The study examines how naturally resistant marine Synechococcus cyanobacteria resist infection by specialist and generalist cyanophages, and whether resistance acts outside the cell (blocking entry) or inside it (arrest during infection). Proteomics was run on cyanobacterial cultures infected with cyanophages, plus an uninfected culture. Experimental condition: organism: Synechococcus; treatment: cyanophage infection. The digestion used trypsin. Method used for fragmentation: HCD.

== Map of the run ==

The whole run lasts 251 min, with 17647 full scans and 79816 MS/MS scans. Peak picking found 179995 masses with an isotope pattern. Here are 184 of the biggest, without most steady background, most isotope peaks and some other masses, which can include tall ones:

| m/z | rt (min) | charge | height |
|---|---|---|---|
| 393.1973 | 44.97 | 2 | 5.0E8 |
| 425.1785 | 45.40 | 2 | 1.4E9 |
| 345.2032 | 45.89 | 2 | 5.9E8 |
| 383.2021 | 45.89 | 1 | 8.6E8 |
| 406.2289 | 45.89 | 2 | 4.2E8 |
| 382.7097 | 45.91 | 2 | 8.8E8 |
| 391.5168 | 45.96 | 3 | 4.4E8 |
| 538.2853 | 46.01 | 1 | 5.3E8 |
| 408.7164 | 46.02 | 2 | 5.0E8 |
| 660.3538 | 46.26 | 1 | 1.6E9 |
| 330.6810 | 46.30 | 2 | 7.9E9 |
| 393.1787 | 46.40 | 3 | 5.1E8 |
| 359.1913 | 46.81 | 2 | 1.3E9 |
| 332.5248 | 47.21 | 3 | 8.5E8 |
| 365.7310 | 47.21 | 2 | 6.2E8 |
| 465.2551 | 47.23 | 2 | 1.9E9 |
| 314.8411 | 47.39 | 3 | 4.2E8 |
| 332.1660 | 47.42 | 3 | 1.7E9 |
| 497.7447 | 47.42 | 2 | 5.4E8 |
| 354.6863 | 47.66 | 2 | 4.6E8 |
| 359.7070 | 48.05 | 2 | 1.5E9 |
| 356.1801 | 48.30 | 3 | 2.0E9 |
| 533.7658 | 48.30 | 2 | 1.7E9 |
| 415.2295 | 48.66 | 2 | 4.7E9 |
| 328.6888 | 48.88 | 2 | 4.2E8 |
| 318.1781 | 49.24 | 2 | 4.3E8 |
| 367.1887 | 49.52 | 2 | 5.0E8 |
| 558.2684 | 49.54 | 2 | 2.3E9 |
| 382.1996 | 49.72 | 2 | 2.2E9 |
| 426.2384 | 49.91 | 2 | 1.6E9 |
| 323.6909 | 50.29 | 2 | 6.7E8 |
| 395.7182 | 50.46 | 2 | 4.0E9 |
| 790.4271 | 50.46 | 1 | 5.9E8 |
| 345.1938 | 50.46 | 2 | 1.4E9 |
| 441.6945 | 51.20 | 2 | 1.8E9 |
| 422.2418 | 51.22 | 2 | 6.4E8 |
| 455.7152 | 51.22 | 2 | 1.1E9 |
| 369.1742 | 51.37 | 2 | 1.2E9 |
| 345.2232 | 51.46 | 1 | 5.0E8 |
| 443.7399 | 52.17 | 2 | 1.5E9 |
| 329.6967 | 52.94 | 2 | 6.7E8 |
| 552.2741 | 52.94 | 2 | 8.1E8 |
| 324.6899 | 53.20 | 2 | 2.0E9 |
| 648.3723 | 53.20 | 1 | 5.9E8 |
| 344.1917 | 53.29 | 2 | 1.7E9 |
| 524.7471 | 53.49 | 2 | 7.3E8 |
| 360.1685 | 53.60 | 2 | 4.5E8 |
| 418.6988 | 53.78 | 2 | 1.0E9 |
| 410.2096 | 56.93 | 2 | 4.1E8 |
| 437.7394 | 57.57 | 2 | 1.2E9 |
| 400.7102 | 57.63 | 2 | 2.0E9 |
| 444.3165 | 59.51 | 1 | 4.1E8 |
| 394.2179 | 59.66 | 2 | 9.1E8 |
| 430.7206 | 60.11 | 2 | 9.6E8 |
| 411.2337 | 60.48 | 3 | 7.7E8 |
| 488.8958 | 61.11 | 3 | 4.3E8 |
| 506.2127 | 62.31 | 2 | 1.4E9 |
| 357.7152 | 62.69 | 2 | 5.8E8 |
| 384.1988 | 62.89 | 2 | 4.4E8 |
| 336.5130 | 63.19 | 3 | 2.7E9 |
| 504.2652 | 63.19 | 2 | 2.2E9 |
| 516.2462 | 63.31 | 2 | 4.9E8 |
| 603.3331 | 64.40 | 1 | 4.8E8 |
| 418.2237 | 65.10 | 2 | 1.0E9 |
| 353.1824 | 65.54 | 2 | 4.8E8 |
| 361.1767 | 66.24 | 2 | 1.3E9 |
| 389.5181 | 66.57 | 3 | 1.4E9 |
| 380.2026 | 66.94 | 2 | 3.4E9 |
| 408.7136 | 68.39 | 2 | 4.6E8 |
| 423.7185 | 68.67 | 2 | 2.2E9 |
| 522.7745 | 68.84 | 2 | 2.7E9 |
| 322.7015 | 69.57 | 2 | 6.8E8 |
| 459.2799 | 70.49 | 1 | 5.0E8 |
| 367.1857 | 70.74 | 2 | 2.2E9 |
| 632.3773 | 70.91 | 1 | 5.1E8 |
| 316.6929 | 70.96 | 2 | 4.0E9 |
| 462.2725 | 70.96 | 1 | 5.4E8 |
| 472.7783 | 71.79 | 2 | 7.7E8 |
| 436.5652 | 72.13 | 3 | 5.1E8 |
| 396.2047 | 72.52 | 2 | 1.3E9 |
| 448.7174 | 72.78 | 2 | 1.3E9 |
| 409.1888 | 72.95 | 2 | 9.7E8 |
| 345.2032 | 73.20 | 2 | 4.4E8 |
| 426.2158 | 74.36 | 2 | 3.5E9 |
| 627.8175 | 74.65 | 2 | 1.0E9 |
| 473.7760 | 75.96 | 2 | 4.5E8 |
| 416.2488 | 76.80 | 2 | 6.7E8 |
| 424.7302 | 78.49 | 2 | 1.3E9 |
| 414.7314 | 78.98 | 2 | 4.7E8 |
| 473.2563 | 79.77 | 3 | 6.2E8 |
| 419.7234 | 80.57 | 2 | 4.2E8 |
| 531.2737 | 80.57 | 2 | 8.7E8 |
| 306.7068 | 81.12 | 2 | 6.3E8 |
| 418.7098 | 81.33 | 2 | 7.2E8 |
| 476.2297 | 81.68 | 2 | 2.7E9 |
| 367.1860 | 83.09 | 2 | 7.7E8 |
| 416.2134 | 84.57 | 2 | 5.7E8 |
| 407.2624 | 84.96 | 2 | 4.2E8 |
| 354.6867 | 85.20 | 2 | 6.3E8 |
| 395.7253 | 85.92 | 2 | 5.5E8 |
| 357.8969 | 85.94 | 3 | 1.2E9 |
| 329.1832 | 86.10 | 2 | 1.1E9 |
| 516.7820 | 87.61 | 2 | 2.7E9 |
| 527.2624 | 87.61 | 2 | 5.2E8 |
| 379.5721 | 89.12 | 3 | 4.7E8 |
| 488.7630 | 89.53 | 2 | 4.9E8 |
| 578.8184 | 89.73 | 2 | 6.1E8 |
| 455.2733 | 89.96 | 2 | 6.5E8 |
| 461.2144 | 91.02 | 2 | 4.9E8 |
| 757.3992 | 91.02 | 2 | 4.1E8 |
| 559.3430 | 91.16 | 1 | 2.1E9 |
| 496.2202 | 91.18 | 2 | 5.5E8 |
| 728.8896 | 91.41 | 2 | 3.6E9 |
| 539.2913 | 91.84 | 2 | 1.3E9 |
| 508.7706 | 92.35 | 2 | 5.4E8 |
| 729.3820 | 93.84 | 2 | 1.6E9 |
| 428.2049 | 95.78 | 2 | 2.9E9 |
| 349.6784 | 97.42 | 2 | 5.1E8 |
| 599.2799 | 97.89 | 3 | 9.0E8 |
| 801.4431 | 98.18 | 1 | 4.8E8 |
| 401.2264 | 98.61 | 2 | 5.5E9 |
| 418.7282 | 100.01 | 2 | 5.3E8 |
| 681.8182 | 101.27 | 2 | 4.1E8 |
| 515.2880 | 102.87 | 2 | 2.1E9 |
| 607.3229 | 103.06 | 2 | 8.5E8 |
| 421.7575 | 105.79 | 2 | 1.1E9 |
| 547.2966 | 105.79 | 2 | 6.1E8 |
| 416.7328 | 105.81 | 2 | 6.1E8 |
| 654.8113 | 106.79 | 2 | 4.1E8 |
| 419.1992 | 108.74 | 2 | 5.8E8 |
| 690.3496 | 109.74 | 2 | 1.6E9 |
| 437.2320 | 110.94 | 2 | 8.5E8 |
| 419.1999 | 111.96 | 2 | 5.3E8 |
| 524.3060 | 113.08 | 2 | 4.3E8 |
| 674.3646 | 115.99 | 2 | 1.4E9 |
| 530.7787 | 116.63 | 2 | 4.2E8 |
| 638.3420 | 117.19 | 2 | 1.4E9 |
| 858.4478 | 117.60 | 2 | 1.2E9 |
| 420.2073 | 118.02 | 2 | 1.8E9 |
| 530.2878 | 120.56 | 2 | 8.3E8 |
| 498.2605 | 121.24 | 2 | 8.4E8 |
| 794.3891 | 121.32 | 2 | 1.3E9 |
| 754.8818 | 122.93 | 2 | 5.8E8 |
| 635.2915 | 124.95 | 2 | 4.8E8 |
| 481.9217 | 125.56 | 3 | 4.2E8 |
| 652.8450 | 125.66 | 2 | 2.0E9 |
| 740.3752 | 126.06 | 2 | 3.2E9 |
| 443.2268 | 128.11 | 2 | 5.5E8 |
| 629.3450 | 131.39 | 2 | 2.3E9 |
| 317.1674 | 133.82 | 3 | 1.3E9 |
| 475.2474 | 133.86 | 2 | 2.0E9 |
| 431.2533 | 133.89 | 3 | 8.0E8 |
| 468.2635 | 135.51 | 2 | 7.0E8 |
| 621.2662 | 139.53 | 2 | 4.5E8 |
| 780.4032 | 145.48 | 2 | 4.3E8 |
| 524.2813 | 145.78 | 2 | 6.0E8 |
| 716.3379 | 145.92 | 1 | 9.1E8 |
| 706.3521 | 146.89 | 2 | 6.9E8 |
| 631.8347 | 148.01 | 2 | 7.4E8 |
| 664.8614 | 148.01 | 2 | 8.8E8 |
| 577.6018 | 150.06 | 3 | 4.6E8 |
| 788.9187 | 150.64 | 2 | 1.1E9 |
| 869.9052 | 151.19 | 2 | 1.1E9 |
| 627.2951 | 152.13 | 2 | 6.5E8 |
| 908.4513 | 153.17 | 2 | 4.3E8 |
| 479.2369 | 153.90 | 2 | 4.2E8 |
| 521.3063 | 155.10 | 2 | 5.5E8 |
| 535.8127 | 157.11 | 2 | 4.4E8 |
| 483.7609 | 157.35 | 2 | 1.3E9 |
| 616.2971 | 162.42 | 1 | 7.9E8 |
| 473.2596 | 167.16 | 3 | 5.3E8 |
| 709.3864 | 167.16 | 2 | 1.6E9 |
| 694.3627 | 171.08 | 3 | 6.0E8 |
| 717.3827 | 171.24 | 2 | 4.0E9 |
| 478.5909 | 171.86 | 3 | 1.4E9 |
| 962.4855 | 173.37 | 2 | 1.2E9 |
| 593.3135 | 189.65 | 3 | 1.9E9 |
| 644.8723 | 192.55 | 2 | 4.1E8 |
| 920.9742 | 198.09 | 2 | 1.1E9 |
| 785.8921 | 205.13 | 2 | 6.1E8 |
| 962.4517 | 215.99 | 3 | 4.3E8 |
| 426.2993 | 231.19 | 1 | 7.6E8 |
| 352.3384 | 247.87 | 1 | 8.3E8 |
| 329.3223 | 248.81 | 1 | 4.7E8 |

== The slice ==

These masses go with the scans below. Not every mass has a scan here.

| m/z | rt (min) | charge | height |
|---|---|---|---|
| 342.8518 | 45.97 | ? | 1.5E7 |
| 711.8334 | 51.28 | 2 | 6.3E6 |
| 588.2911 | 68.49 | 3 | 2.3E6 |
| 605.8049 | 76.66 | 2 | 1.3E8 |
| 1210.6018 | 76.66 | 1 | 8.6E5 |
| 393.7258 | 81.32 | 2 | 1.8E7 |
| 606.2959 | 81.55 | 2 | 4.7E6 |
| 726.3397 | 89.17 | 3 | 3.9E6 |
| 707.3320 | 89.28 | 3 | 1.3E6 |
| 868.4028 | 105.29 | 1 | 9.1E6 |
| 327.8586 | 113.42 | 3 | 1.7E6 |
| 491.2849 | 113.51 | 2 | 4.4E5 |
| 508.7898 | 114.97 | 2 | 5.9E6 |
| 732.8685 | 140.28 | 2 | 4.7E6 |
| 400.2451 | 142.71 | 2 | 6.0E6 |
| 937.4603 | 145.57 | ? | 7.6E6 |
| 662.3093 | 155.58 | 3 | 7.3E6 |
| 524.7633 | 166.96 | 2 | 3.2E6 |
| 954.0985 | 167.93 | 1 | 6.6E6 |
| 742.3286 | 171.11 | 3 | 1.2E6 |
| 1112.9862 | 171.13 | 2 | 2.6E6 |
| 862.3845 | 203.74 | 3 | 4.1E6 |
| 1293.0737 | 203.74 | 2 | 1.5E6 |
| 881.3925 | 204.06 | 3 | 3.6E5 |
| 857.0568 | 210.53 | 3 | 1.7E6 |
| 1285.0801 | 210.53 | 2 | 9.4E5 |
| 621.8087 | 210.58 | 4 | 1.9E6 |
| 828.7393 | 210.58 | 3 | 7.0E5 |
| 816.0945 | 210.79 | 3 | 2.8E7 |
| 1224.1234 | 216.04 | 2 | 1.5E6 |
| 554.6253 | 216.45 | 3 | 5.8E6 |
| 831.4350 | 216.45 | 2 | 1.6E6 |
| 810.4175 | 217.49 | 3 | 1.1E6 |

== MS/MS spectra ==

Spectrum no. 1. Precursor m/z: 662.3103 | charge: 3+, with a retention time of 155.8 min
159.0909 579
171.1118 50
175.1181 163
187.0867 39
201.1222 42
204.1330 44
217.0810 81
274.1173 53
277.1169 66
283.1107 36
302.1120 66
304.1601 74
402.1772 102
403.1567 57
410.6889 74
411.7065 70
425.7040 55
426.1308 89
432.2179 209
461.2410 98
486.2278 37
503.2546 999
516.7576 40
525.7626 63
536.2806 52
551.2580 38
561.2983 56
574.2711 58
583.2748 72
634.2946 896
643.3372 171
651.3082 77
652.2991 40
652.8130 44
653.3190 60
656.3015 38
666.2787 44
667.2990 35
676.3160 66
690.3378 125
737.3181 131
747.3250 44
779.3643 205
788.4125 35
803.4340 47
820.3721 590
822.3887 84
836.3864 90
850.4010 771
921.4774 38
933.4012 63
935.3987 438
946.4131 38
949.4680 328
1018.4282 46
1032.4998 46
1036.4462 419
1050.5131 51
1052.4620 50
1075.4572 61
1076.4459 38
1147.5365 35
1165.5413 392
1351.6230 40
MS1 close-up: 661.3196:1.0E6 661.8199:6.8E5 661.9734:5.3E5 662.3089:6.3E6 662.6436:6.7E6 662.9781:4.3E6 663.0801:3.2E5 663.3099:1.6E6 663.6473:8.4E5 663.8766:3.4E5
Suggested sequence: IGEVHDGAAVTDWMAQER
Certainty: 99%
Fragment assignments:
159.0909 W immonium
171.1118 b2
175.1181 y1
201.1222 VT internal
217.0810 TD internal
274.1173 DW-CO internal
302.1120 DW internal
304.1601 y2
402.1772 y6-NH3(2+)
403.1567 TDW internal
410.6889 y6(2+)
425.7040 b9(2+)
432.2179 y3
486.2278 y4-NH3
503.2546 y4
516.7576 b11-H2O(2+)
525.7626 b11(2+)
536.2806 b5
574.2711 b12-H2O(2+)
583.2748 b12(2+)
634.2946 y5
651.3082 b6
656.3015 parent-H2O(3+)
676.3160 b13(2+)
779.3643 b8
820.3721 y6
850.4010 b9
921.4774 a10
935.3987 y7
949.4680 b10
1018.4282 y8-H2O
1032.4998 b11-H2O
1036.4462 y8
1050.5131 b11
1147.5365 b12-H2O
1165.5413 b12
1351.6230 b13

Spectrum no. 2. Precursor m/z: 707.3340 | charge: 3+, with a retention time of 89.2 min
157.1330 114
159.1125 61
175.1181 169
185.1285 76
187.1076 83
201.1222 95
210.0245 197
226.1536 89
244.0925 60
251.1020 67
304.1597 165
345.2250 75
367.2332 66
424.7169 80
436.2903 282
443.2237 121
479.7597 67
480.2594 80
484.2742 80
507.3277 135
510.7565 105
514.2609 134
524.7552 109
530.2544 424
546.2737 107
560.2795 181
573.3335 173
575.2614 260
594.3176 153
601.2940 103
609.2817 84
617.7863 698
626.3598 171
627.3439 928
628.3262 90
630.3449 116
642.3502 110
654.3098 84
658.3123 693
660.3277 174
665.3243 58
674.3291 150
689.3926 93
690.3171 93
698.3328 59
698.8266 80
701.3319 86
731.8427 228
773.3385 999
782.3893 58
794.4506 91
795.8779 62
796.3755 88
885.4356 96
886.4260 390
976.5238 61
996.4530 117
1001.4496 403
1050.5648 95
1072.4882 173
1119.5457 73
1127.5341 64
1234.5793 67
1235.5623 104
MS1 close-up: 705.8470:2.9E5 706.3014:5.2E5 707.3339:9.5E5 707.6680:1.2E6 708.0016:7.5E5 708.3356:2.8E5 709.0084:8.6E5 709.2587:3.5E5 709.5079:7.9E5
Suggested sequence: KGQAEKQDYADIDGAPEER
Certainty: 99%
Fragment assignments:
175.1181 y1
244.0925 QD internal
304.1597 y2
443.2237 b8(2+)
514.2609 b5
524.7552 b9(2+)
530.2544 y4
560.2795 b10(2+)
601.2940 y5
609.2817 b11-NH3(2+)
617.7863 b11(2+)
642.3502 b6
658.3123 y6
665.3243 b12-H2O(2+)
674.3291 b12(2+)
701.3319 parent-H2O(3+)
731.8427 b13(2+)
773.3385 y7
795.8779 b15(2+)
796.3755 b15(2+) iso1
885.4356 b8
886.4260 y8
996.4530 y18(2+)
1001.4496 y9
1072.4882 y10
1119.5457 b10
1234.5793 b11
1235.5623 y11

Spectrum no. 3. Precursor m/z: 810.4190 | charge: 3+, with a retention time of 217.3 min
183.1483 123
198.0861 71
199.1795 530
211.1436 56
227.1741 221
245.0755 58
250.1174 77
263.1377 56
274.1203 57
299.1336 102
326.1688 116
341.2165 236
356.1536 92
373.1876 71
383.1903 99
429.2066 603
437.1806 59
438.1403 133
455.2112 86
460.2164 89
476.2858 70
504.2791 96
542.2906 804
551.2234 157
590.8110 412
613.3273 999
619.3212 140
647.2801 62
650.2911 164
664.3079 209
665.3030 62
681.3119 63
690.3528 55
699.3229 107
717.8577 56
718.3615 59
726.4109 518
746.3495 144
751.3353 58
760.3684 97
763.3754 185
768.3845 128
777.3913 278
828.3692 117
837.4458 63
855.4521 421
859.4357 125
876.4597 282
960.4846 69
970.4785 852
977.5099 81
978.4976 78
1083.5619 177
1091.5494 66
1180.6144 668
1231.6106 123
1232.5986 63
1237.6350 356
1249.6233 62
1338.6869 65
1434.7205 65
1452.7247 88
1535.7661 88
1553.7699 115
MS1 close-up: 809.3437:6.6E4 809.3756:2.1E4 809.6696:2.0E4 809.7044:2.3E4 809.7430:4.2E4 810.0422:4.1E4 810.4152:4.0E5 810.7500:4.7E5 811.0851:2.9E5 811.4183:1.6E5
Suggested sequence: LINYC(+57.02)LVTGGTGPLDELAIN(-17.03)GQK
Certainty: 60%
Lower-ranked matches: LINYC(+57.02)LVTGGTGPLDELAINGQ(-17.03)K 10%
Positional isomers that this scan does not fully resolve.
Fragment assignments for the leading candidate:
183.1483 PL-CO internal
199.1795 a2
211.1436 PL internal
227.1741 b2
245.0755 DE internal
263.1377 y5-NH3(2+)
274.1203 C(+57.02)L internal
326.1688 PLD internal
341.2165 b3
373.1876 C(+57.02)LV internal
383.1903 GPLD internal
429.2066 y4
437.1806 YC(+57.02)L internal
438.1403 NYC(+57.02) internal
455.2112 PLDE internal
476.2858 a4
504.2791 b4
542.2906 y5
551.2234 INYC(+57.02) internal
590.8110 y11(2+)
613.3273 y6
619.3212 y12(2+)
647.2801 b5-NH3
664.3079 b5
717.8577 y15-H2O(2+)
718.3615 y15-H2O(2+) iso1
726.4109 y7
760.3684 b6-NH3
768.3845 y16-H2O(2+)
777.3913 b6
837.4458 y8-H2O
855.4521 y8
859.4357 b7-NH3
876.4597 b7
960.4846 b8-NH3
970.4785 y9
977.5099 b8
1083.5619 y10
1091.5494 b10
1180.6144 y11
1231.6106 b12-H2O
1232.5986 b12-NH3
1237.6350 y12
1249.6233 b12
1338.6869 y13
1434.7205 y15-H2O
1452.7247 y15
1535.7661 y16-H2O
1553.7699 y16

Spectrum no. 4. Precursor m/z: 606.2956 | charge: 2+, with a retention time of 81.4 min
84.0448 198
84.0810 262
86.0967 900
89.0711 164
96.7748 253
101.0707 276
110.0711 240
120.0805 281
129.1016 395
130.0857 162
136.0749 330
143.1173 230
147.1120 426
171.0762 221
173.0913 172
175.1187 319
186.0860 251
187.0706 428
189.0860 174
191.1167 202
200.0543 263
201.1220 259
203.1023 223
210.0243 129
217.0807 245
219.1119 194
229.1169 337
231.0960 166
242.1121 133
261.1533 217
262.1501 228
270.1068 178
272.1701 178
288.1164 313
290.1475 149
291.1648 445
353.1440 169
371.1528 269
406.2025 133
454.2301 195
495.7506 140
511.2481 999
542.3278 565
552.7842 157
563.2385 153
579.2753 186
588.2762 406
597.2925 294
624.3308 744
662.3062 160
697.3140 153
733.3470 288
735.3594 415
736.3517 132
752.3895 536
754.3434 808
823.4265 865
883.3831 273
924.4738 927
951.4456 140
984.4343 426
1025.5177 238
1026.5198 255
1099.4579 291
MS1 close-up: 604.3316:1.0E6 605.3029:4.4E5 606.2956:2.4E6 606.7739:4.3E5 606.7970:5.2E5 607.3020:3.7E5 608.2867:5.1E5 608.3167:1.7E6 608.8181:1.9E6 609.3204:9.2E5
Suggested sequence: AN(+0.98)TTAQIGYGSK
Certainty: 98%
Fragment assignments:
84.0448 Q-NH3 immonium
84.0810 K-NH3 immonium
86.0967 L/I immonium
101.0707 Q immonium
129.1016 y1-H2O
130.0857 y1-NH3
136.0749 Y immonium
147.1120 y1
173.0913 TA internal
187.0706 b2
189.0860 N(+0.98)T-CO internal
203.1023 TT internal
217.0807 N(+0.98)T internal
270.1068 b3-H2O
288.1164 b3
291.1648 y3
371.1528 b4-H2O
454.2301 y4
511.2481 y5
597.2925 parent-H2O(2+)
624.3308 y6
735.3594 y7-NH3
752.3895 y7
823.4265 y8
924.4738 y9
1025.5177 y10
1026.5198 y10 iso1

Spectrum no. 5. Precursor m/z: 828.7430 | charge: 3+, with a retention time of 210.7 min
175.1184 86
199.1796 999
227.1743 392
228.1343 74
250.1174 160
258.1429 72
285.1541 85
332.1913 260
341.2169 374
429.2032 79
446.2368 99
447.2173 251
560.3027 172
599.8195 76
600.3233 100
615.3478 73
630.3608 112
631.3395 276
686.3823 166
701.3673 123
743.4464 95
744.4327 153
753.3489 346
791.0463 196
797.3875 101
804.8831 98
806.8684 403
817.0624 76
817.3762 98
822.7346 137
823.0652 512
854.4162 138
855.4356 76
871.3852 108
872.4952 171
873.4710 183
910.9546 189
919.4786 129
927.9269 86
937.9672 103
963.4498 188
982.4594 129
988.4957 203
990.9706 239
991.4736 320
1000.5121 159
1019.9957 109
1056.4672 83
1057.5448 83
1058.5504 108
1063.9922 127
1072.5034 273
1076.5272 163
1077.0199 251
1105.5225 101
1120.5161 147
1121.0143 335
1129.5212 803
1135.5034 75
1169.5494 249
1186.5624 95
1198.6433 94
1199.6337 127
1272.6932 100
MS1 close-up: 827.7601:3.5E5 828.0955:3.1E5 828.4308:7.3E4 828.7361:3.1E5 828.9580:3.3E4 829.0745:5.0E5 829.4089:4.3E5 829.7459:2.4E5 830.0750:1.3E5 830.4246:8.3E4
Suggested sequence: LINYC(+57.02)LVTGGTGPLDELAINGQK plus a potassium ion in place of a proton (+37.956 Da), site not determined
Certainty: 90%
Fragment assignments:
199.1796 a2
227.1743 b2
228.1343 IN internal
258.1429 y2-NH3
285.1541 ING internal
332.1913 y3
341.2169 b3
429.2032 y4-NH3
446.2368 y4
630.3608 y6
743.4464 y7
753.3489 y21(3+)
791.0463 y22(3+)
804.8831 y16(2+)
822.7346 parent-H2O(3+)
823.0652 parent-NH3(3+)
854.4162 y17(2+)
910.9546 y18(2+)
982.4594 y19-NH3(2+)
990.9706 y19(2+)
991.4736 y19(2+) iso1
1063.9922 y20-NH3(2+)
1072.5034 y20(2+)
1120.5161 y21-H2O(2+)
1121.0143 y21-NH3(2+)
1129.5212 y21(2+)

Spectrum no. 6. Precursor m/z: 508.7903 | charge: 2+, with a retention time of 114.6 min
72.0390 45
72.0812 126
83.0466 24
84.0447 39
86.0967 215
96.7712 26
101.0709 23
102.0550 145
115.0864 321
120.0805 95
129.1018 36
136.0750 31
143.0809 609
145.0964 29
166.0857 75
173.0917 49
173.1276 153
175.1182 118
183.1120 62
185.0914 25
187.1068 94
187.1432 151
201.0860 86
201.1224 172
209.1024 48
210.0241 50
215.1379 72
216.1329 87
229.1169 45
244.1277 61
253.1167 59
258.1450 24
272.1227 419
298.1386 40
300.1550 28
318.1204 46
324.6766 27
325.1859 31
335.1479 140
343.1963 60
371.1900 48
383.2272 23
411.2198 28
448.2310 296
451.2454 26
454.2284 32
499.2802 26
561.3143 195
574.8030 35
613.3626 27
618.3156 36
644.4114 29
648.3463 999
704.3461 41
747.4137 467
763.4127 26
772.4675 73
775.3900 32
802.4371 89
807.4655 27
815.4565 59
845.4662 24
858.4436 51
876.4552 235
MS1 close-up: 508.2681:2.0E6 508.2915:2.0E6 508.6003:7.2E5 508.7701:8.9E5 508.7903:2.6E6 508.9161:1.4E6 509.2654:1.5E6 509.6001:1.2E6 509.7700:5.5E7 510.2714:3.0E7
Suggested sequence: TIAIINTDR
Certainty: 85%
Fragment assignments:
86.0967 L/I immonium
175.1182 y1
187.1432 a2
215.1379 b2
618.3156 y5
802.4371 y7
Apparently also in the isolation window: AAEVSLIC(+57.02)R/2 at m/z 509.77, with b2 143.0809, b3 272.1227, y2 335.1479, b4 371.1900, y3 448.2310, y4 561.3143, y5 648.3463, y6 747.4137, y7 876.4552

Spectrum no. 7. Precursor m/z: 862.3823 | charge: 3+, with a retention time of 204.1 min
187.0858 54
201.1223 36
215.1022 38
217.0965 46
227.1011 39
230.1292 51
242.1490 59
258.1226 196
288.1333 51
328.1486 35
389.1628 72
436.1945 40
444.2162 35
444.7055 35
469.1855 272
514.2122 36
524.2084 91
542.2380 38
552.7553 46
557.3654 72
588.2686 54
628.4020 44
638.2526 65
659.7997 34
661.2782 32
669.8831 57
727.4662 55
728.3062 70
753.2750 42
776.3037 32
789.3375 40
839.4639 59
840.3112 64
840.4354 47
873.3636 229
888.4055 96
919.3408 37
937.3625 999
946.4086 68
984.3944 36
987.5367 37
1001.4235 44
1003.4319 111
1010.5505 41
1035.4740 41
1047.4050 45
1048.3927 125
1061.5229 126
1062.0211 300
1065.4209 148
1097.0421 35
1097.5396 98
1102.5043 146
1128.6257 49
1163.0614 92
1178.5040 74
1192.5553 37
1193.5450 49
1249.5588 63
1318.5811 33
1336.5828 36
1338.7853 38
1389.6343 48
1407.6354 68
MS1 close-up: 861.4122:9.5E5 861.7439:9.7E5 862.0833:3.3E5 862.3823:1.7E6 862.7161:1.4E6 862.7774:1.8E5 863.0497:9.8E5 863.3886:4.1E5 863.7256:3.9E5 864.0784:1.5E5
Suggested sequence: VDPETGEFAGVFSAIQPSDSDM(+15.99)GGR
Certainty: 99%
Fragment assignments:
215.1022 b2
227.1011 PE internal
242.1490 IQ internal
328.1486 PET internal
436.1945 y4
469.1855 y9(2+)
514.2122 PETGE internal
524.2084 y10-H2O(2+)
542.2380 b5
638.2526 y6
661.2782 PETGEF internal
728.3062 b7
753.2750 y7
840.3112 y8
873.3636 y9-CH4SO
937.3625 y9
946.4086 b9
1001.4235 y10-CH4SO
1003.4319 b10
1047.4050 y10-H2O
1048.3927 y10-NH3
1065.4209 y10
1102.5043 b11
1178.5040 y11
1249.5588 b12
1318.5811 b13-H2O
1389.6343 b14-H2O
1407.6354 b14

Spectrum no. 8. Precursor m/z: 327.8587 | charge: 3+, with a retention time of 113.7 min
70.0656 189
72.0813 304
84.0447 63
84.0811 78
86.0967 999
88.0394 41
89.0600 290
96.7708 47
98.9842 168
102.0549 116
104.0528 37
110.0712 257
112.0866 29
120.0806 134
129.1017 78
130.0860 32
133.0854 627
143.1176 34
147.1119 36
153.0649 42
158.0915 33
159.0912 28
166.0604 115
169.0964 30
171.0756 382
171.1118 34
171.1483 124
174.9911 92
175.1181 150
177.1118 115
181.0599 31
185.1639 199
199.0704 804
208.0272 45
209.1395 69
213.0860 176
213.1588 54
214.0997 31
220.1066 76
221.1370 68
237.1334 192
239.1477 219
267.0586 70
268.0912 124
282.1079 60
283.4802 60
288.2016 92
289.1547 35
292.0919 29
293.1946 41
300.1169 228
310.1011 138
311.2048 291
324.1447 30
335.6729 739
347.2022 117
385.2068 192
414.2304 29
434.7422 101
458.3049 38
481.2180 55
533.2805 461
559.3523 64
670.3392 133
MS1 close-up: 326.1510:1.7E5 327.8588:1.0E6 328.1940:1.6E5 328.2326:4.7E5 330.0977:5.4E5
Suggested sequence: LVVHWTAR
Certainty: 99%
Fragment assignments:
72.0813 V immonium
86.0967 L/I immonium
110.0712 H immonium
112.0866 R-NH3 immonium
158.0915 y1-NH3
159.0912 W immonium
175.1181 y1
185.1639 a2
213.1588 b2
335.6729 y5(2+)
347.2022 y3
385.2068 y6(2+)
434.7422 y7(2+)
533.2805 y4
670.3392 y5

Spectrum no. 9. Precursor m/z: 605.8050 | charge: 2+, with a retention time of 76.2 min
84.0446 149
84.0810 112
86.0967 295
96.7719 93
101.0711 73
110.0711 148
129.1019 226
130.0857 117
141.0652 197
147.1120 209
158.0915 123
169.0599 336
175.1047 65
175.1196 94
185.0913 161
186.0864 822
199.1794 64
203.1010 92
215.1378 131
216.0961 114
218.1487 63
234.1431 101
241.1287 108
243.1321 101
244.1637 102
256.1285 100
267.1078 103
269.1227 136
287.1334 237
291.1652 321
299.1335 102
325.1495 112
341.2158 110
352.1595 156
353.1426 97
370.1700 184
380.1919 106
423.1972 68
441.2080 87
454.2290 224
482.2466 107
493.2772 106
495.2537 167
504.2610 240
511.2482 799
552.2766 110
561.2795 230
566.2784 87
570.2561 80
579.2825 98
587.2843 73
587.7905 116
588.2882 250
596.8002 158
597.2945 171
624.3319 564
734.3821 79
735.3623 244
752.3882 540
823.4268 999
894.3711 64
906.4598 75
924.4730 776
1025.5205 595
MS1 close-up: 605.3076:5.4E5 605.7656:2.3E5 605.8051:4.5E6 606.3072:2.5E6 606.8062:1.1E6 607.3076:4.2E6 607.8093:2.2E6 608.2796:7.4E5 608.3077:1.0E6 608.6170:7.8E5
Against scan 4, this peptide measures about 0.98 Da lighter. Recurring here: that scan's y3, y4, y5, y6, y7, y8, y9 and y10. Shifted by that mass: scan 4's b2 to 186.0864, b3 to 287.1334.
Suggested sequence: ANTTAQIGYGSK
Certainty: 99%
Fragment assignments:
84.0446 Q-NH3 immonium
84.0810 K-NH3 immonium
86.0967 L/I immonium
101.0711 Q immonium
129.1019 y1-H2O
130.0857 y1-NH3
147.1120 y1
158.0915 a2
169.0599 b2-NH3
185.0913 TT-H2O internal
186.0864 b2
203.1010 TT internal
216.0961 NT internal
234.1431 y2
269.1227 b3-H2O
287.1334 b3
291.1652 y3
370.1700 b4-H2O
441.2080 b5-H2O
454.2290 y4
504.2610 y10-H2O(2+)
511.2482 y5
561.2795 y11-H2O(2+)
596.8002 parent-H2O(2+)
597.2945 parent-NH3(2+)
624.3319 y6
734.3821 y7-H2O
735.3623 y7-NH3
752.3882 y7
823.4268 y8
906.4598 y9-H2O
924.4730 y9
1025.5205 y10

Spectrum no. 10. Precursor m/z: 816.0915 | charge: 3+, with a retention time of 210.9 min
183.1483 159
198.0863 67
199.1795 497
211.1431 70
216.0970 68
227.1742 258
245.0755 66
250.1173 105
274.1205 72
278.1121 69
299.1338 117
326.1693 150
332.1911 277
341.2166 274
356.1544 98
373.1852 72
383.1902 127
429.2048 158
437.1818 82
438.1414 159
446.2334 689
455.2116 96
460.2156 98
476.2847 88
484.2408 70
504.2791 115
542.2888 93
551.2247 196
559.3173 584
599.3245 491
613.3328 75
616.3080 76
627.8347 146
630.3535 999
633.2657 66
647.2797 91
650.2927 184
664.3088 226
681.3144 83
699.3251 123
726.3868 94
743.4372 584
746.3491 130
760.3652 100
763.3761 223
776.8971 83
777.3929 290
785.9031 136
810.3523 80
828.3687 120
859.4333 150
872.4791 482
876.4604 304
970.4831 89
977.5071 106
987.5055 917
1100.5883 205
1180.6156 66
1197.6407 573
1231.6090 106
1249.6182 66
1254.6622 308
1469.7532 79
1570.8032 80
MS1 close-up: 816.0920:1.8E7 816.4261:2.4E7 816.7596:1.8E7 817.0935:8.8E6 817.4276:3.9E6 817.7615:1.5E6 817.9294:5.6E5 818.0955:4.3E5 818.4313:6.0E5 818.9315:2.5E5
Relative to scan 5, the neutral mass is about 37.95 Da lighter. Recurring here: scan 5's b2, b3, y3, y4, y6 and y7. Moved by the same mass, divided by the ion's charge: scan 5's y16(2+) to 785.9031.
Suggested sequence: LINYC(+57.02)LVTGGTGPLDELAINGQK
Certainty: 99%
Fragment assignments:
183.1483 PL-CO internal
198.0863 TGG-H2O internal
199.1795 a2
211.1431 PL internal
216.0970 TGG internal
227.1742 b2
245.0755 DE internal
250.1173 NY-CO internal
274.1205 C(+57.02)L internal
278.1121 NY internal
326.1693 PLD internal
332.1911 y3
341.2166 b3
383.1902 GPLD internal
429.2048 y4-NH3
437.1818 YC(+57.02)L internal
438.1414 NYC(+57.02) internal
446.2334 y4
455.2116 PLDE internal
476.2847 a4
504.2791 b4
542.2888 y5-NH3
551.2247 INYC(+57.02) internal
559.3173 y5
599.3245 y11(2+)
613.3328 y6-NH3
627.8347 y12(2+)
630.3535 y6
647.2797 b5-NH3
664.3088 b5
743.4372 y7
760.3652 b6-NH3
776.8971 y16-H2O(2+)
777.3929 b6
785.9031 y16(2+)
859.4333 b7-NH3
872.4791 y8
876.4604 b7
970.4831 y9-NH3
977.5071 b8
987.5055 y9
1100.5883 y10
1180.6156 y11-NH3
1197.6407 y11
1231.6090 b12-H2O
1249.6182 b12
1254.6622 y12
1469.7532 y15
1570.8032 y16

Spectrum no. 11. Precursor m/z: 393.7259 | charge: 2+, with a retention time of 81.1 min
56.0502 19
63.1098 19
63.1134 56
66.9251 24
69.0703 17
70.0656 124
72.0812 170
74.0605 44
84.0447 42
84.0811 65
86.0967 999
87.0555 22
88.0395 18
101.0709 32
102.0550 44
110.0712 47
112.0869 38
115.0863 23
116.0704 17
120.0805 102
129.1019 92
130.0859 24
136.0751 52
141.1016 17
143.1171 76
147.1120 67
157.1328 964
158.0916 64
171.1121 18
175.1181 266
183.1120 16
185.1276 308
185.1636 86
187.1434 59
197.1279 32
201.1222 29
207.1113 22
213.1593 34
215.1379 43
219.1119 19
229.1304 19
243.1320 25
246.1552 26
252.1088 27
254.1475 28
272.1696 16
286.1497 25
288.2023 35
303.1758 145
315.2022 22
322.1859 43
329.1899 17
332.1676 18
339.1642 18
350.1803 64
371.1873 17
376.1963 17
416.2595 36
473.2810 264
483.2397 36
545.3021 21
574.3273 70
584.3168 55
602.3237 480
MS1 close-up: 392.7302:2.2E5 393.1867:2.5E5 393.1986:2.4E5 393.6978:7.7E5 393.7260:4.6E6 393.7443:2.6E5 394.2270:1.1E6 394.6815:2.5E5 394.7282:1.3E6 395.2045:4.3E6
Suggested sequence: ALEQGLR
Certainty: 60%
Fragment assignments:
84.0447 E-H2O immonium
86.0967 L/I immonium
101.0709 Q immonium
102.0550 E immonium
112.0869 R-NH3 immonium
143.1171 GL-CO internal
157.1328 a2
158.0916 y1-NH3
171.1121 GL internal
175.1181 y1
185.1276 b2
215.1379 LE-CO internal
243.1320 LE internal
288.2023 y2
473.2810 y4
584.3168 y5-H2O
602.3237 y5

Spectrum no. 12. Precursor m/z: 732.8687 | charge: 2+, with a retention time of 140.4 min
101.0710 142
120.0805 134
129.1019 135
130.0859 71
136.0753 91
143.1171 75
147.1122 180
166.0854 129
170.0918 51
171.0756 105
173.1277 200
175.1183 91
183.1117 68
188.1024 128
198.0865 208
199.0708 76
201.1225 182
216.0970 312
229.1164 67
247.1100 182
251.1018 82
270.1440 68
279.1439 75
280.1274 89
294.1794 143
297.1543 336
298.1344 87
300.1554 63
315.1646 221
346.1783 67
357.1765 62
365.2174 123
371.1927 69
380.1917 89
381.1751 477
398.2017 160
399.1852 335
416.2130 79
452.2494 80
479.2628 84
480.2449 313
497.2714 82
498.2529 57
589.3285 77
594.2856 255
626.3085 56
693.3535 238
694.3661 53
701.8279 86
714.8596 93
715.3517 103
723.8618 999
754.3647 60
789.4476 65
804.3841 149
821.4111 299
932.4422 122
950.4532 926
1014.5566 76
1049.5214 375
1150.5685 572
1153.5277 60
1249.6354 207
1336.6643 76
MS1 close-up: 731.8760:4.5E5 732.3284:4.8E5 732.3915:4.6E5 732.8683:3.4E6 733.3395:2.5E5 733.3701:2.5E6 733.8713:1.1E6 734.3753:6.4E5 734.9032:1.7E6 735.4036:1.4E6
Suggested sequence: QSVTVEQVNDAFK
Certainty: 99%
Fragment assignments:
101.0710 a1
120.0805 F immonium
129.1019 y1-H2O
130.0859 y1-NH3
147.1122 y1
173.1277 VT-CO internal
183.1117 VT-H2O internal
188.1024 a2
198.0865 b2-H2O
199.0708 b2-NH3
201.1225 VT internal
216.0970 b2
229.1164 VE internal
294.1794 y2
297.1543 b3-H2O
315.1646 b3
357.1765 VEQ internal
365.2174 y3
398.2017 b4-H2O
399.1852 b4-NH3
416.2130 b4
480.2449 y4
497.2714 b5-H2O
498.2529 b5-NH3
594.2856 y5
626.3085 b6-H2O
693.3535 y6
723.8618 parent-H2O(2+)
754.3647 b7-H2O
804.3841 y7-NH3
821.4111 y7
932.4422 y8-H2O
950.4532 y8
1049.5214 y9
1150.5685 y10
1249.6354 y11
1336.6643 y12

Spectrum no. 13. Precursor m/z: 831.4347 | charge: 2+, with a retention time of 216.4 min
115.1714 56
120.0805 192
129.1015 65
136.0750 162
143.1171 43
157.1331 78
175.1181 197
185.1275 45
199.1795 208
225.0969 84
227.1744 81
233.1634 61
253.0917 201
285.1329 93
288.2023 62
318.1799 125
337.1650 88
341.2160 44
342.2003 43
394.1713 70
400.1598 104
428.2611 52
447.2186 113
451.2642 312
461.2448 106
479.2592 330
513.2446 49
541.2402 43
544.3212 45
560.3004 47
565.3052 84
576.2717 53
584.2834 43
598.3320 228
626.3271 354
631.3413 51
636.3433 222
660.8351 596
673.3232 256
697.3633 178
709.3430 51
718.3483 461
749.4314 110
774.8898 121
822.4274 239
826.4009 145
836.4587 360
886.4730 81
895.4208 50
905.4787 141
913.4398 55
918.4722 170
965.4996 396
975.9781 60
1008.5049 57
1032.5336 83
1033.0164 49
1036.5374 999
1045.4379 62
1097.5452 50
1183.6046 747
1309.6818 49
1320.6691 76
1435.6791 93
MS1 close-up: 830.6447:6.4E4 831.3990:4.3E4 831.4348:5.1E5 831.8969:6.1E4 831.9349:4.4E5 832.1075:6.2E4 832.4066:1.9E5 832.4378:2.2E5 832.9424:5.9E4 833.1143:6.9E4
Suggested sequence: LLDHFAESIANYLR
Certainty: 99%
Fragment assignments:
120.0805 F immonium
136.0750 Y immonium
157.1331 IA-CO internal
175.1181 y1
185.1275 IA internal
199.1795 a2
225.0969 DH-CO internal
227.1744 b2
253.0917 DH internal
285.1329 HF internal
288.2023 y2
342.2003 b3
400.1598 DHF internal
451.2642 y3
461.2448 b4-H2O
479.2592 b4
513.2446 LDHF internal
565.3052 y4
598.3320 a5
626.3271 b5
636.3433 y5
660.8351 y11(2+)
697.3633 b6
709.3430 y12-H2O(2+)
718.3483 y12(2+)
749.4314 y6
774.8898 y13(2+)
822.4274 parent-H2O(2+)
826.4009 b7
836.4587 y7
895.4208 b8-H2O
913.4398 b8
965.4996 y8
1008.5049 b9-H2O
1036.5374 y9
1183.6046 y10
1320.6691 y11
1435.6791 y12

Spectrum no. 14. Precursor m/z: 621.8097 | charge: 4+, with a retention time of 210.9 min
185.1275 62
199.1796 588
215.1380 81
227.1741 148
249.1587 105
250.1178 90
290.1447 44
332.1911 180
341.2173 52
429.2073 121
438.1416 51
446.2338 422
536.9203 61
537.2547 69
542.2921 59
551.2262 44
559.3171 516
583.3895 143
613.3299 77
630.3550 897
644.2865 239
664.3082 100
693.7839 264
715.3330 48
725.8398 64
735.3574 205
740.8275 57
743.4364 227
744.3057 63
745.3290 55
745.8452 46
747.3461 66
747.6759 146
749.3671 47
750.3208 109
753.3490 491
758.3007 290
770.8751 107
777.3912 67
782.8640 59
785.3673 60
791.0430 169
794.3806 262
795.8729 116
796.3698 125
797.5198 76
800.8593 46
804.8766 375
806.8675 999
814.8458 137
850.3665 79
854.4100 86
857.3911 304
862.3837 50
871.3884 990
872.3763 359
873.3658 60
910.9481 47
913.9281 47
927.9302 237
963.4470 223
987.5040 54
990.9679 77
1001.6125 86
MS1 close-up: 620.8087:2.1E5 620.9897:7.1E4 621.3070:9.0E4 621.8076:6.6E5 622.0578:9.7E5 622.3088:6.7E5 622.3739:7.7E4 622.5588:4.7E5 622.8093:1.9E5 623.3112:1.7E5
Same neutral mass as scan 5, in a different charge state and at about the same time. A modification may sit on another residue here, which would move the fragments between the two sites. Recurring here: scan 5's y3, y4, y6, y7, y16(2+), y17(2+), y18(2+) and y19(2+).
Suggested sequence: LINYC(+57.02)LVTGGTGPLDELAINGQK + a potassium ion in place of a proton (+37.956 Da) (site open)
Certainty: 90%
Fragment assignments:
199.1796 a2
227.1741 b2
332.1911 y3
341.2173 b3
429.2073 y4-NH3
438.1416 NYC(+57.02) internal
446.2338 y4
542.2921 y5-NH3
551.2262 INYC(+57.02) internal
559.3171 y5
613.3299 y6-NH3
630.3550 y6
664.3082 b5
725.8398 y14(2+)
743.4364 y7
745.8452 y15-NH3(2+)
777.3912 b6
795.8729 y16-H2O(2+)
796.3698 y16-NH3(2+)
804.8766 y16(2+)
854.4100 y17(2+)
910.9481 y18(2+)
990.9679 y19(2+)

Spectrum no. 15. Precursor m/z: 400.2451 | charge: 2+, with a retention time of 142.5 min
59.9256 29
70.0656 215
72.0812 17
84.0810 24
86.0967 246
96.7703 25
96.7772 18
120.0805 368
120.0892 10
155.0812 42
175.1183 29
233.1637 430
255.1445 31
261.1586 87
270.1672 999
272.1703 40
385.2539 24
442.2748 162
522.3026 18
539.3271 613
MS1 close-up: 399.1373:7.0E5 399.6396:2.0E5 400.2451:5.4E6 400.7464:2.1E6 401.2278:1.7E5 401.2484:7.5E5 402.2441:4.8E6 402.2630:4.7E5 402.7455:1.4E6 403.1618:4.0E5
Suggested sequence: FLPGLPR
Certainty: 99%
Fragment assignments:
70.0656 P immonium
86.0967 L/I immonium
120.0805 F immonium
155.0812 PG internal
175.1183 y1
233.1637 a2
255.1445 y2-NH3
261.1586 b2
270.1672 y5(2+)
272.1703 y2
385.2539 y3
442.2748 y4
522.3026 y5-NH3
539.3271 y5

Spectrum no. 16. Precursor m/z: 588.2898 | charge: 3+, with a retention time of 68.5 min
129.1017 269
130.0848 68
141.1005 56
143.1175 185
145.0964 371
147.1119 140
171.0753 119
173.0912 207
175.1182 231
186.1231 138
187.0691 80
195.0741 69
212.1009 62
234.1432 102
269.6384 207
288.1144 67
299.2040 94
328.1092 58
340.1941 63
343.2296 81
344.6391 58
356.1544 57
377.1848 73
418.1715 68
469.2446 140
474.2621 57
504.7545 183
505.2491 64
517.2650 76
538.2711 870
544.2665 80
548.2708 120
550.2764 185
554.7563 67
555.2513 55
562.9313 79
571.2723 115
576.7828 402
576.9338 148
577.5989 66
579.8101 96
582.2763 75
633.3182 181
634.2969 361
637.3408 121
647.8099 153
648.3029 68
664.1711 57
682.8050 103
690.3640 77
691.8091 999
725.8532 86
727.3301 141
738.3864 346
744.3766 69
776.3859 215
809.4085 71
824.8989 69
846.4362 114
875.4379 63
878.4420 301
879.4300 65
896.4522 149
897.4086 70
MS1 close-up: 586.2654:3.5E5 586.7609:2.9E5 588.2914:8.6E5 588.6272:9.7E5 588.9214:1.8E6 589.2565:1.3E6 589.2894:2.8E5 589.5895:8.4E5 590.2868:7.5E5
Suggested sequence: NPTRPGPM(+15.99)SATVPHER
Certainty: 98%
Fragment assignments:
175.1182 y1
195.0741 b2-NH3
212.1009 b2
269.6384 y4(2+)
469.2446 b4
538.2711 y4
550.2764 y15(3+)
554.7563 b11-H2O(2+)
555.2513 b11-NH3(2+)
582.2763 parent-H2O(3+)
637.3408 y5
647.8099 y12(2+)
725.8532 y13(2+)
738.3864 y6
776.3859 y14(2+)
809.4085 y7
824.8989 y15(2+)
878.4420 y8-H2O
879.4300 y8-NH3
896.4522 y8

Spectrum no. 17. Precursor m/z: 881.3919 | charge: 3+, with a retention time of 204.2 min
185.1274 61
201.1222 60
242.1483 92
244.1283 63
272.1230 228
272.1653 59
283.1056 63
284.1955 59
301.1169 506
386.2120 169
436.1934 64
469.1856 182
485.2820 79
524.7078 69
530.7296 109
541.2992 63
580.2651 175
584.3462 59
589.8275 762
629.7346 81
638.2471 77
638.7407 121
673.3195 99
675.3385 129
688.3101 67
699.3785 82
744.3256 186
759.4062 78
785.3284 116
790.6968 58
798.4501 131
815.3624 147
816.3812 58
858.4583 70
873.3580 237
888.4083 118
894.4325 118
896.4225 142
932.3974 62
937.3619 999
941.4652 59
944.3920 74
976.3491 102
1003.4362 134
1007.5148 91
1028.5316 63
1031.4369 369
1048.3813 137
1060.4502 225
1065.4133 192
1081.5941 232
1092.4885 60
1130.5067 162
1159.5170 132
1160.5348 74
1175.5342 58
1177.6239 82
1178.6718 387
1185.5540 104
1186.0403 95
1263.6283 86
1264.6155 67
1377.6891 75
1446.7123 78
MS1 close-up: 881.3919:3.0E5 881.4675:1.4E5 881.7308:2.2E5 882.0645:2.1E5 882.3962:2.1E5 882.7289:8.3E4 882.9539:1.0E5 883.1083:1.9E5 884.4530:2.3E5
Suggested sequence: (+57.02)-VDPETGEFAGVFSAIQPSDSDM(+15.99)GGR
Certainty: 30%
Lower-ranked matches: VD(+57.02)PETGEFAGVFSAIQPSDSDM(+15.99)GGR 5%
Positional isomers that this scan does not fully resolve.
Fragment assignments for the leading candidate:
244.1283 a2
272.1230 b2
436.1934 y4
469.1856 y9(2+)
524.7078 y10-NH3(2+)
638.2471 y6
785.3284 b7
932.3974 b8
937.3619 y9
1003.4362 b9
1048.3813 y10-NH3
1060.4502 b10
1065.4133 y10
1159.5170 b11
1186.0403 y23(2+)

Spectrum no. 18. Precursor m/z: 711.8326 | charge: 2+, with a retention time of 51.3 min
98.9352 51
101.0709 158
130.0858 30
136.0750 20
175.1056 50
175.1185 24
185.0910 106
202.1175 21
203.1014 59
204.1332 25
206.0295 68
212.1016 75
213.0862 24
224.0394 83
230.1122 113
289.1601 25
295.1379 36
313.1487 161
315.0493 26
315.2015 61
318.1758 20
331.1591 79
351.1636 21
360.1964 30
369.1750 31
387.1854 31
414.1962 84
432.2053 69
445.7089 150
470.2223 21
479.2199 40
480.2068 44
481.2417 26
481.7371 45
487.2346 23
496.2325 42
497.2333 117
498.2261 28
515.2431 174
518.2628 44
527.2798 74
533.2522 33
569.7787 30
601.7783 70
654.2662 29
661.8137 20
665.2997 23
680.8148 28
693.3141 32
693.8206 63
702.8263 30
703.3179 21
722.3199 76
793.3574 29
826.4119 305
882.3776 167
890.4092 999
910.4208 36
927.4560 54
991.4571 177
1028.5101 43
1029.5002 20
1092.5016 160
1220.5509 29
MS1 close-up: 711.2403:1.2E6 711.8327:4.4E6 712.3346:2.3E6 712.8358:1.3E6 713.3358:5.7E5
Suggested sequence: TTQTTPAGM(+15.99)SAANR
Certainty: 99%
Fragment assignments:
101.0709 Q immonium
175.1056 a2
175.1185 y1
185.0910 b2-H2O
202.1175 TQ-CO internal
203.1014 b2
212.1016 TQ-H2O internal
230.1122 TQ internal
289.1601 y2
313.1487 b3-H2O
331.1591 b3
360.1964 y3
414.1962 b4-H2O
432.2053 b4
445.7089 y9(2+)
496.2325 y10(2+)
515.2431 b5-H2O
518.2628 y5
533.2522 b5
601.7783 y12-H2O(2+)
665.2997 y6
702.8263 parent-H2O(2+)
703.3179 parent-NH3(2+)
722.3199 y7
793.3574 y8
826.4119 y9-CH4SO
890.4092 y9
927.4560 y10-CH4SO
991.4571 y10
1028.5101 y11-CH4SO
1092.5016 y11
1220.5509 y12

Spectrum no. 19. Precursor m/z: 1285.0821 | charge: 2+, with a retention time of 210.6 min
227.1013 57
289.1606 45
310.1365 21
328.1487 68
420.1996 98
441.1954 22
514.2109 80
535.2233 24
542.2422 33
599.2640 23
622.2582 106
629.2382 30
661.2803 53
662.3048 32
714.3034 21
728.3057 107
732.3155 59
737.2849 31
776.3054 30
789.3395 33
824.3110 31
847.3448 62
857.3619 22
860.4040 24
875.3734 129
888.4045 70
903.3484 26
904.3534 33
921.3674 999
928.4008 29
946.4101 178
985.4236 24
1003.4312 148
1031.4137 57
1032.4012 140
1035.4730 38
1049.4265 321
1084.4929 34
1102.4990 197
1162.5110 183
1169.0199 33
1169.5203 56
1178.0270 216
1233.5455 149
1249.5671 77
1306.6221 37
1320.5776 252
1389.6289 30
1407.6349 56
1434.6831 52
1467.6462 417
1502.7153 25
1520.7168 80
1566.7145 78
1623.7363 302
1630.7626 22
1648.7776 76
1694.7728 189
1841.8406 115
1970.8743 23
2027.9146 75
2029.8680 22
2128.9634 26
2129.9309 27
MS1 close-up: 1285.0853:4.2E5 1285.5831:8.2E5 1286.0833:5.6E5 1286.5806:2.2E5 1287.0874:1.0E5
Against scan 7, this peptide measures about 15.98 Da lighter. The peaks in common include scan 7's b5, b7, b9, b10, b11, b12 and b14. Moved by the same mass: scan 7's y7 to 737.2849, y9 to 921.3674, y10 to 1049.4265, y11 to 1162.5110.
Suggested sequence: VDPETGEFAGVFSAIQPSDSDMGGR
Certainty: 99%
Fragment assignments:
227.1013 PE internal
289.1606 y3
310.1365 PET-H2O internal
328.1487 PET internal
420.1996 y4
441.1954 b4
514.2109 PETGE internal
535.2233 y5
542.2422 b5
599.2640 b6
622.2582 y6
661.2803 PETGEF internal
728.3057 b7
737.2849 y7
824.3110 y8
857.3619 b8-H2O
875.3734 b8
921.3674 y9
928.4008 b9-H2O
946.4101 b9
985.4236 b10-H2O
1003.4312 b10
1031.4137 y10-H2O
1032.4012 y10-NH3
1049.4265 y10
1084.4929 b11-H2O
1102.4990 b11
1162.5110 y11
1169.0199 y23-H2O(2+)
1169.5203 y23-NH3(2+)
1178.0270 y23(2+)
1233.5455 y12
1249.5671 b12
1320.5776 y13
1389.6289 b14-H2O
1407.6349 b14
1467.6462 y14
1502.7153 b15-H2O
1520.7168 b15
1566.7145 y15
1623.7363 y16
1630.7626 b16-H2O
1648.7776 b16
1694.7728 y17
1841.8406 y18
1970.8743 y19
2027.9146 y20
2128.9634 y21

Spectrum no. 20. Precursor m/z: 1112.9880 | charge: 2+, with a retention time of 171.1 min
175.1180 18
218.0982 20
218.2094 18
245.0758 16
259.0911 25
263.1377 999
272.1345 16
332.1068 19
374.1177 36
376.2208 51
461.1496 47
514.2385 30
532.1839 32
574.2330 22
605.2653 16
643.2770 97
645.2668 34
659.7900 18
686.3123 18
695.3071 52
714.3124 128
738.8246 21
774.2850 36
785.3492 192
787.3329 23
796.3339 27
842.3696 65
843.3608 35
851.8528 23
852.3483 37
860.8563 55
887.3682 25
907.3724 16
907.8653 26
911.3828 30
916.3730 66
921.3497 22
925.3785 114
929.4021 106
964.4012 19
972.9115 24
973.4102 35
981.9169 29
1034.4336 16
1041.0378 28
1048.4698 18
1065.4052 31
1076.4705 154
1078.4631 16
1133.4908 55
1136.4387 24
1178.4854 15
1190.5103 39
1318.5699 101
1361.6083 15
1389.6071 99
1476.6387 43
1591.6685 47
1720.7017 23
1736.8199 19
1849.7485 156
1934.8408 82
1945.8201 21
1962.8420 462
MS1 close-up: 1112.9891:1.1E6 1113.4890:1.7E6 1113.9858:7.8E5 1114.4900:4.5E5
Suggested sequence: RDNQEAAGSFGGQASDEEIPF
Certainty: 99%
Fragment assignments:
245.0758 DE internal
259.0911 EE internal
263.1377 y2
272.1345 b2
332.1068 SDE internal
374.1177 DEE internal
376.2208 y3
461.1496 SDEE internal
514.2385 b4
643.2770 b5
659.7900 b13(2+)
695.3071 b14(2+)
714.3124 b6
738.8246 b15(2+)
785.3492 b7
787.3329 b16-H2O(2+)
796.3339 b16(2+)
842.3696 b8
851.8528 b17-H2O(2+)
852.3483 b17-NH3(2+)
860.8563 b17(2+)
916.3730 b18-H2O(2+)
925.3785 b18(2+)
929.4021 b9
972.9115 b19-H2O(2+)
973.4102 b19-NH3(2+)
981.9169 b19(2+)
1048.4698 a10
1076.4705 b10
1133.4908 b11
1190.5103 b12
1318.5699 b13
1361.6083 a14
1389.6071 b14
1476.6387 b15
1591.6685 b16
1720.7017 b17
1849.7485 b18
1934.8408 a19
1945.8201 b19-NH3
1962.8420 b19

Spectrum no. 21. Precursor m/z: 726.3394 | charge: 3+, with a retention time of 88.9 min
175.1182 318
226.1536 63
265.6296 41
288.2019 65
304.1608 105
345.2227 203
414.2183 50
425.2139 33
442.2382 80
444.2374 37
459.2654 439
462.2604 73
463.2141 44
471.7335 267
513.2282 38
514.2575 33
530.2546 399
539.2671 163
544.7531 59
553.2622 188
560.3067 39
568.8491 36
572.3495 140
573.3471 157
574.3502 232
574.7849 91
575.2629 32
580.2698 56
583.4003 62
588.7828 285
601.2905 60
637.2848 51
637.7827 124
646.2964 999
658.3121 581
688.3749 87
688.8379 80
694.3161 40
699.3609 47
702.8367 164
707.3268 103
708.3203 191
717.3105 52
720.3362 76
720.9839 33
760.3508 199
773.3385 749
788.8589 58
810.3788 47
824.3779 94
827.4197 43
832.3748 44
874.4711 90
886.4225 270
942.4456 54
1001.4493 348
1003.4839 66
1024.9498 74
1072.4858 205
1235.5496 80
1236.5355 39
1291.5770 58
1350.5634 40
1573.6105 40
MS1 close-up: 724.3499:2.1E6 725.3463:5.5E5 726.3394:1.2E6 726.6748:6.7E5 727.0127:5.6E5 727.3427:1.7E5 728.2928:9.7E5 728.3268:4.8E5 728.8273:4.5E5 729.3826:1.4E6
Suggested sequence: KGQAEK(+57.02)QDYADIDGAPEER
Certainty: 45%
Lower-ranked matches: (+57.02)-KGQAEKQDYADIDGAPEER 20%
Positional isomers that this scan does not fully resolve.
Fragment assignments for the leading candidate:
175.1182 y1
265.6296 y4(2+)
304.1608 y2
414.2183 b7(2+)
463.2141 b8-NH3(2+)
471.7335 b8(2+)
513.2282 y4-NH3
514.2575 b5
530.2546 y4
544.7531 b9-NH3(2+)
553.2622 b9(2+)
580.2698 b10-NH3(2+)
588.7828 b10(2+)
601.2905 y5
637.2848 b11-H2O(2+)
637.7827 b11-NH3(2+)
646.2964 b11(2+)
658.3121 y6
694.3161 b12-NH3(2+)
702.8367 b12(2+)
720.3362 parent-H2O(3+)
760.3508 b13(2+)
773.3385 y7
788.8589 b14(2+)
824.3779 b15(2+)
832.3748 y14(2+)
886.4225 y8
1001.4493 y9
1024.9498 y18(2+)
1072.4858 y10
1235.5496 y11
1291.5770 b11
1350.5634 y12

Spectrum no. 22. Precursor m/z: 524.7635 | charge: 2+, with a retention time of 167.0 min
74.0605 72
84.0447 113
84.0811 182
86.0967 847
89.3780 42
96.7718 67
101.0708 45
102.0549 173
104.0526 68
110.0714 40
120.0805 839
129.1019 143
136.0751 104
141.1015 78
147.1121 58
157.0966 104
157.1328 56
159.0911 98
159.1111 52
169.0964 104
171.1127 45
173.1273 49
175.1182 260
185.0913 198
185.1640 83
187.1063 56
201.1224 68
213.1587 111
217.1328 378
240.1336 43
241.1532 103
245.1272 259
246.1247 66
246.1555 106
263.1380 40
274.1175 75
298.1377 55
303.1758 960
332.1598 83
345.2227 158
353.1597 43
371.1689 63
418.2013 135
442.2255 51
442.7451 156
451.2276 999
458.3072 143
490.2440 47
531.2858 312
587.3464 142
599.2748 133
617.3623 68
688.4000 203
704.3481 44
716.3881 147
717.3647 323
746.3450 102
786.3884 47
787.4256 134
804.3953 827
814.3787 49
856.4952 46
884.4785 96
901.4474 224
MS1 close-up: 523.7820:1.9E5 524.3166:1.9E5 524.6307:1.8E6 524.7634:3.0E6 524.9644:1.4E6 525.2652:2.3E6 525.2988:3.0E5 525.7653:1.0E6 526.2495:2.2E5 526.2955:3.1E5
Suggested sequence: FPSWLDQR
Certainty: 99%
Fragment assignments:
84.0447 Q-NH3 immonium
86.0967 L/I immonium
101.0708 Q immonium
120.0805 F immonium
157.0966 PS-CO internal
159.0911 W immonium
175.1182 y1
185.0913 PS internal
217.1328 a2
245.1272 b2
246.1247 SW-CO internal
274.1175 SW internal
303.1758 y2
332.1598 b3
353.1597 PSW-H2O internal
371.1689 PSW internal
418.2013 y3
442.2255 y7-H2O(2+)
451.2276 y7(2+)
531.2858 y4
599.2748 PSWLD internal
717.3647 y5
746.3450 b6
786.3884 y6-H2O
804.3953 y6
901.4474 y7

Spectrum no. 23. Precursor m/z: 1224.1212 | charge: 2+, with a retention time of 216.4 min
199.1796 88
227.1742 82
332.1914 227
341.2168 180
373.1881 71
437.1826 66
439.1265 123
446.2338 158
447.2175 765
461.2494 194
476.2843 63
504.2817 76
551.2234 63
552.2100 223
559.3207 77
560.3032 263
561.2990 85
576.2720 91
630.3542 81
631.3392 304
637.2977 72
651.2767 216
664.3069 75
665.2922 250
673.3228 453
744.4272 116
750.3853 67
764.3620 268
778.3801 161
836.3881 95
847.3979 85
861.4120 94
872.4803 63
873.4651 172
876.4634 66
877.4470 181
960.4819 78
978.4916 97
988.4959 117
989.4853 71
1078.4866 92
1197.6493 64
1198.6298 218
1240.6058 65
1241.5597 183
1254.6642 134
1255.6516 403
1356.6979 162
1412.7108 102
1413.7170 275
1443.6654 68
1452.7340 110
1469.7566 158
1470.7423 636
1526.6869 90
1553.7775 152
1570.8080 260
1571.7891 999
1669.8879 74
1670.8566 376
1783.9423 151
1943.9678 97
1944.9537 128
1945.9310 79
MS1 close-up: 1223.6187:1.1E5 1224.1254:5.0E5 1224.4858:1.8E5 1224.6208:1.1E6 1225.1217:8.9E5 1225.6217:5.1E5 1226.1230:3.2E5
Compared with scan 10, this peptide measures about 0.98 Da heavier. The peaks in common include scan 10's b2, b3, b4, b5, b7 and y3. Moved by the same mass: that scan's y4 to 447.2175, y5 to 560.3032, y6 to 631.3392, y7 to 744.4272, y8 to 873.4651.
Suggested sequence: LINYC(+57.02)LVTGGTGPLDELAIN(+0.98)GQK
Certainty: 98%
Fragment assignments:
199.1796 a2
227.1742 b2
332.1914 y3
341.2168 b3
373.1881 C(+57.02)LV internal
437.1826 YC(+57.02)L internal
447.2175 y4
476.2843 a4
504.2817 b4
551.2234 INYC(+57.02) internal
560.3032 y5
631.3392 y6
664.3069 b5
744.4272 y7
873.4651 y8
876.4634 b7
960.4819 b8-NH3
988.4959 y9
1198.6298 y11
1255.6516 y12
1356.6979 y13
1413.7170 y14
1452.7340 y15-H2O
1470.7423 y15
1553.7775 y16-H2O
1571.7891 y16
1670.8566 y17
1783.9423 y18
1943.9678 y19

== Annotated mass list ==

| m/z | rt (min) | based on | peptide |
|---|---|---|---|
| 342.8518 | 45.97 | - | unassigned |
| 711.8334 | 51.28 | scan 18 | TTQTTPAGM(+15.99)SAANR |
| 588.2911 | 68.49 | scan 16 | NPTRPGPM(+15.99)SATVPHER |
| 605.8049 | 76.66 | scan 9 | ANTTAQIGYGSK |
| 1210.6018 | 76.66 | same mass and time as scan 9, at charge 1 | ANTTAQIGYGSK |
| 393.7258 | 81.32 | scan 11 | ALEQGLR (uncertain) |
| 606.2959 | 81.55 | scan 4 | AN(+0.98)TTAQIGYGSK |
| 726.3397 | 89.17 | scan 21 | KGQAEK(+57.02)QDYADIDGAPEER (only a guess) |
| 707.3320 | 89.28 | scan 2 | KGQAEKQDYADIDGAPEER |
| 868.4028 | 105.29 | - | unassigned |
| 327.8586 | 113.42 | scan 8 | LVVHWTAR |
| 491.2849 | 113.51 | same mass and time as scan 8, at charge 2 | LVVHWTAR |
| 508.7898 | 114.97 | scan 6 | TIAIINTDR |
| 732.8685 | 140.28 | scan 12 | QSVTVEQVNDAFK |
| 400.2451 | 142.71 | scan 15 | FLPGLPR |
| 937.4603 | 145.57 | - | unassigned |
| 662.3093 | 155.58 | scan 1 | IGEVHDGAAVTDWMAQER |
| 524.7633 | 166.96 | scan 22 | FPSWLDQR |
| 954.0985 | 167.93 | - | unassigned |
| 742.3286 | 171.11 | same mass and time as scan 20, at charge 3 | RDNQEAAGSFGGQASDEEIPF |
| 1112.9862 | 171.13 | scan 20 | RDNQEAAGSFGGQASDEEIPF |
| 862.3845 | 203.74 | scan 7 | VDPETGEFAGVFSAIQPSDSDM(+15.99)GGR |
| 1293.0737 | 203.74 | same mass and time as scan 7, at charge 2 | VDPETGEFAGVFSAIQPSDSDM(+15.99)GGR |
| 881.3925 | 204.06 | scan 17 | (+57.02)-VDPETGEFAGVFSAIQPSDSDM(+15.99)GGR (only a guess) |
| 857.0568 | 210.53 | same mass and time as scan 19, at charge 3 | VDPETGEFAGVFSAIQPSDSDMGGR |
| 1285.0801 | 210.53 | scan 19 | VDPETGEFAGVFSAIQPSDSDMGGR |
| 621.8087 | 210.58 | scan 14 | LINYC(+57.02)LVTGGTGPLDELAINGQK plus a potassium ion in place of a proton (+37.956 Da), site not determined |
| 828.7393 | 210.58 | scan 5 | LINYC(+57.02)LVTGGTGPLDELAINGQK with a potassium ion in place of a proton (+37.956 Da); the site is not settled |
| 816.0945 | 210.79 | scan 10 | LINYC(+57.02)LVTGGTGPLDELAINGQK |
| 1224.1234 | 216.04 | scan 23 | LINYC(+57.02)LVTGGTGPLDELAIN(+0.98)GQK |
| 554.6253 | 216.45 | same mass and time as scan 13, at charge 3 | LLDHFAESIANYLR |
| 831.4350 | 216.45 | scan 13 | LLDHFAESIANYLR |
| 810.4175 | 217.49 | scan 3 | LINYC(+57.02)LVTGGTGPLDELAIN(-17.03)GQK (uncertain) |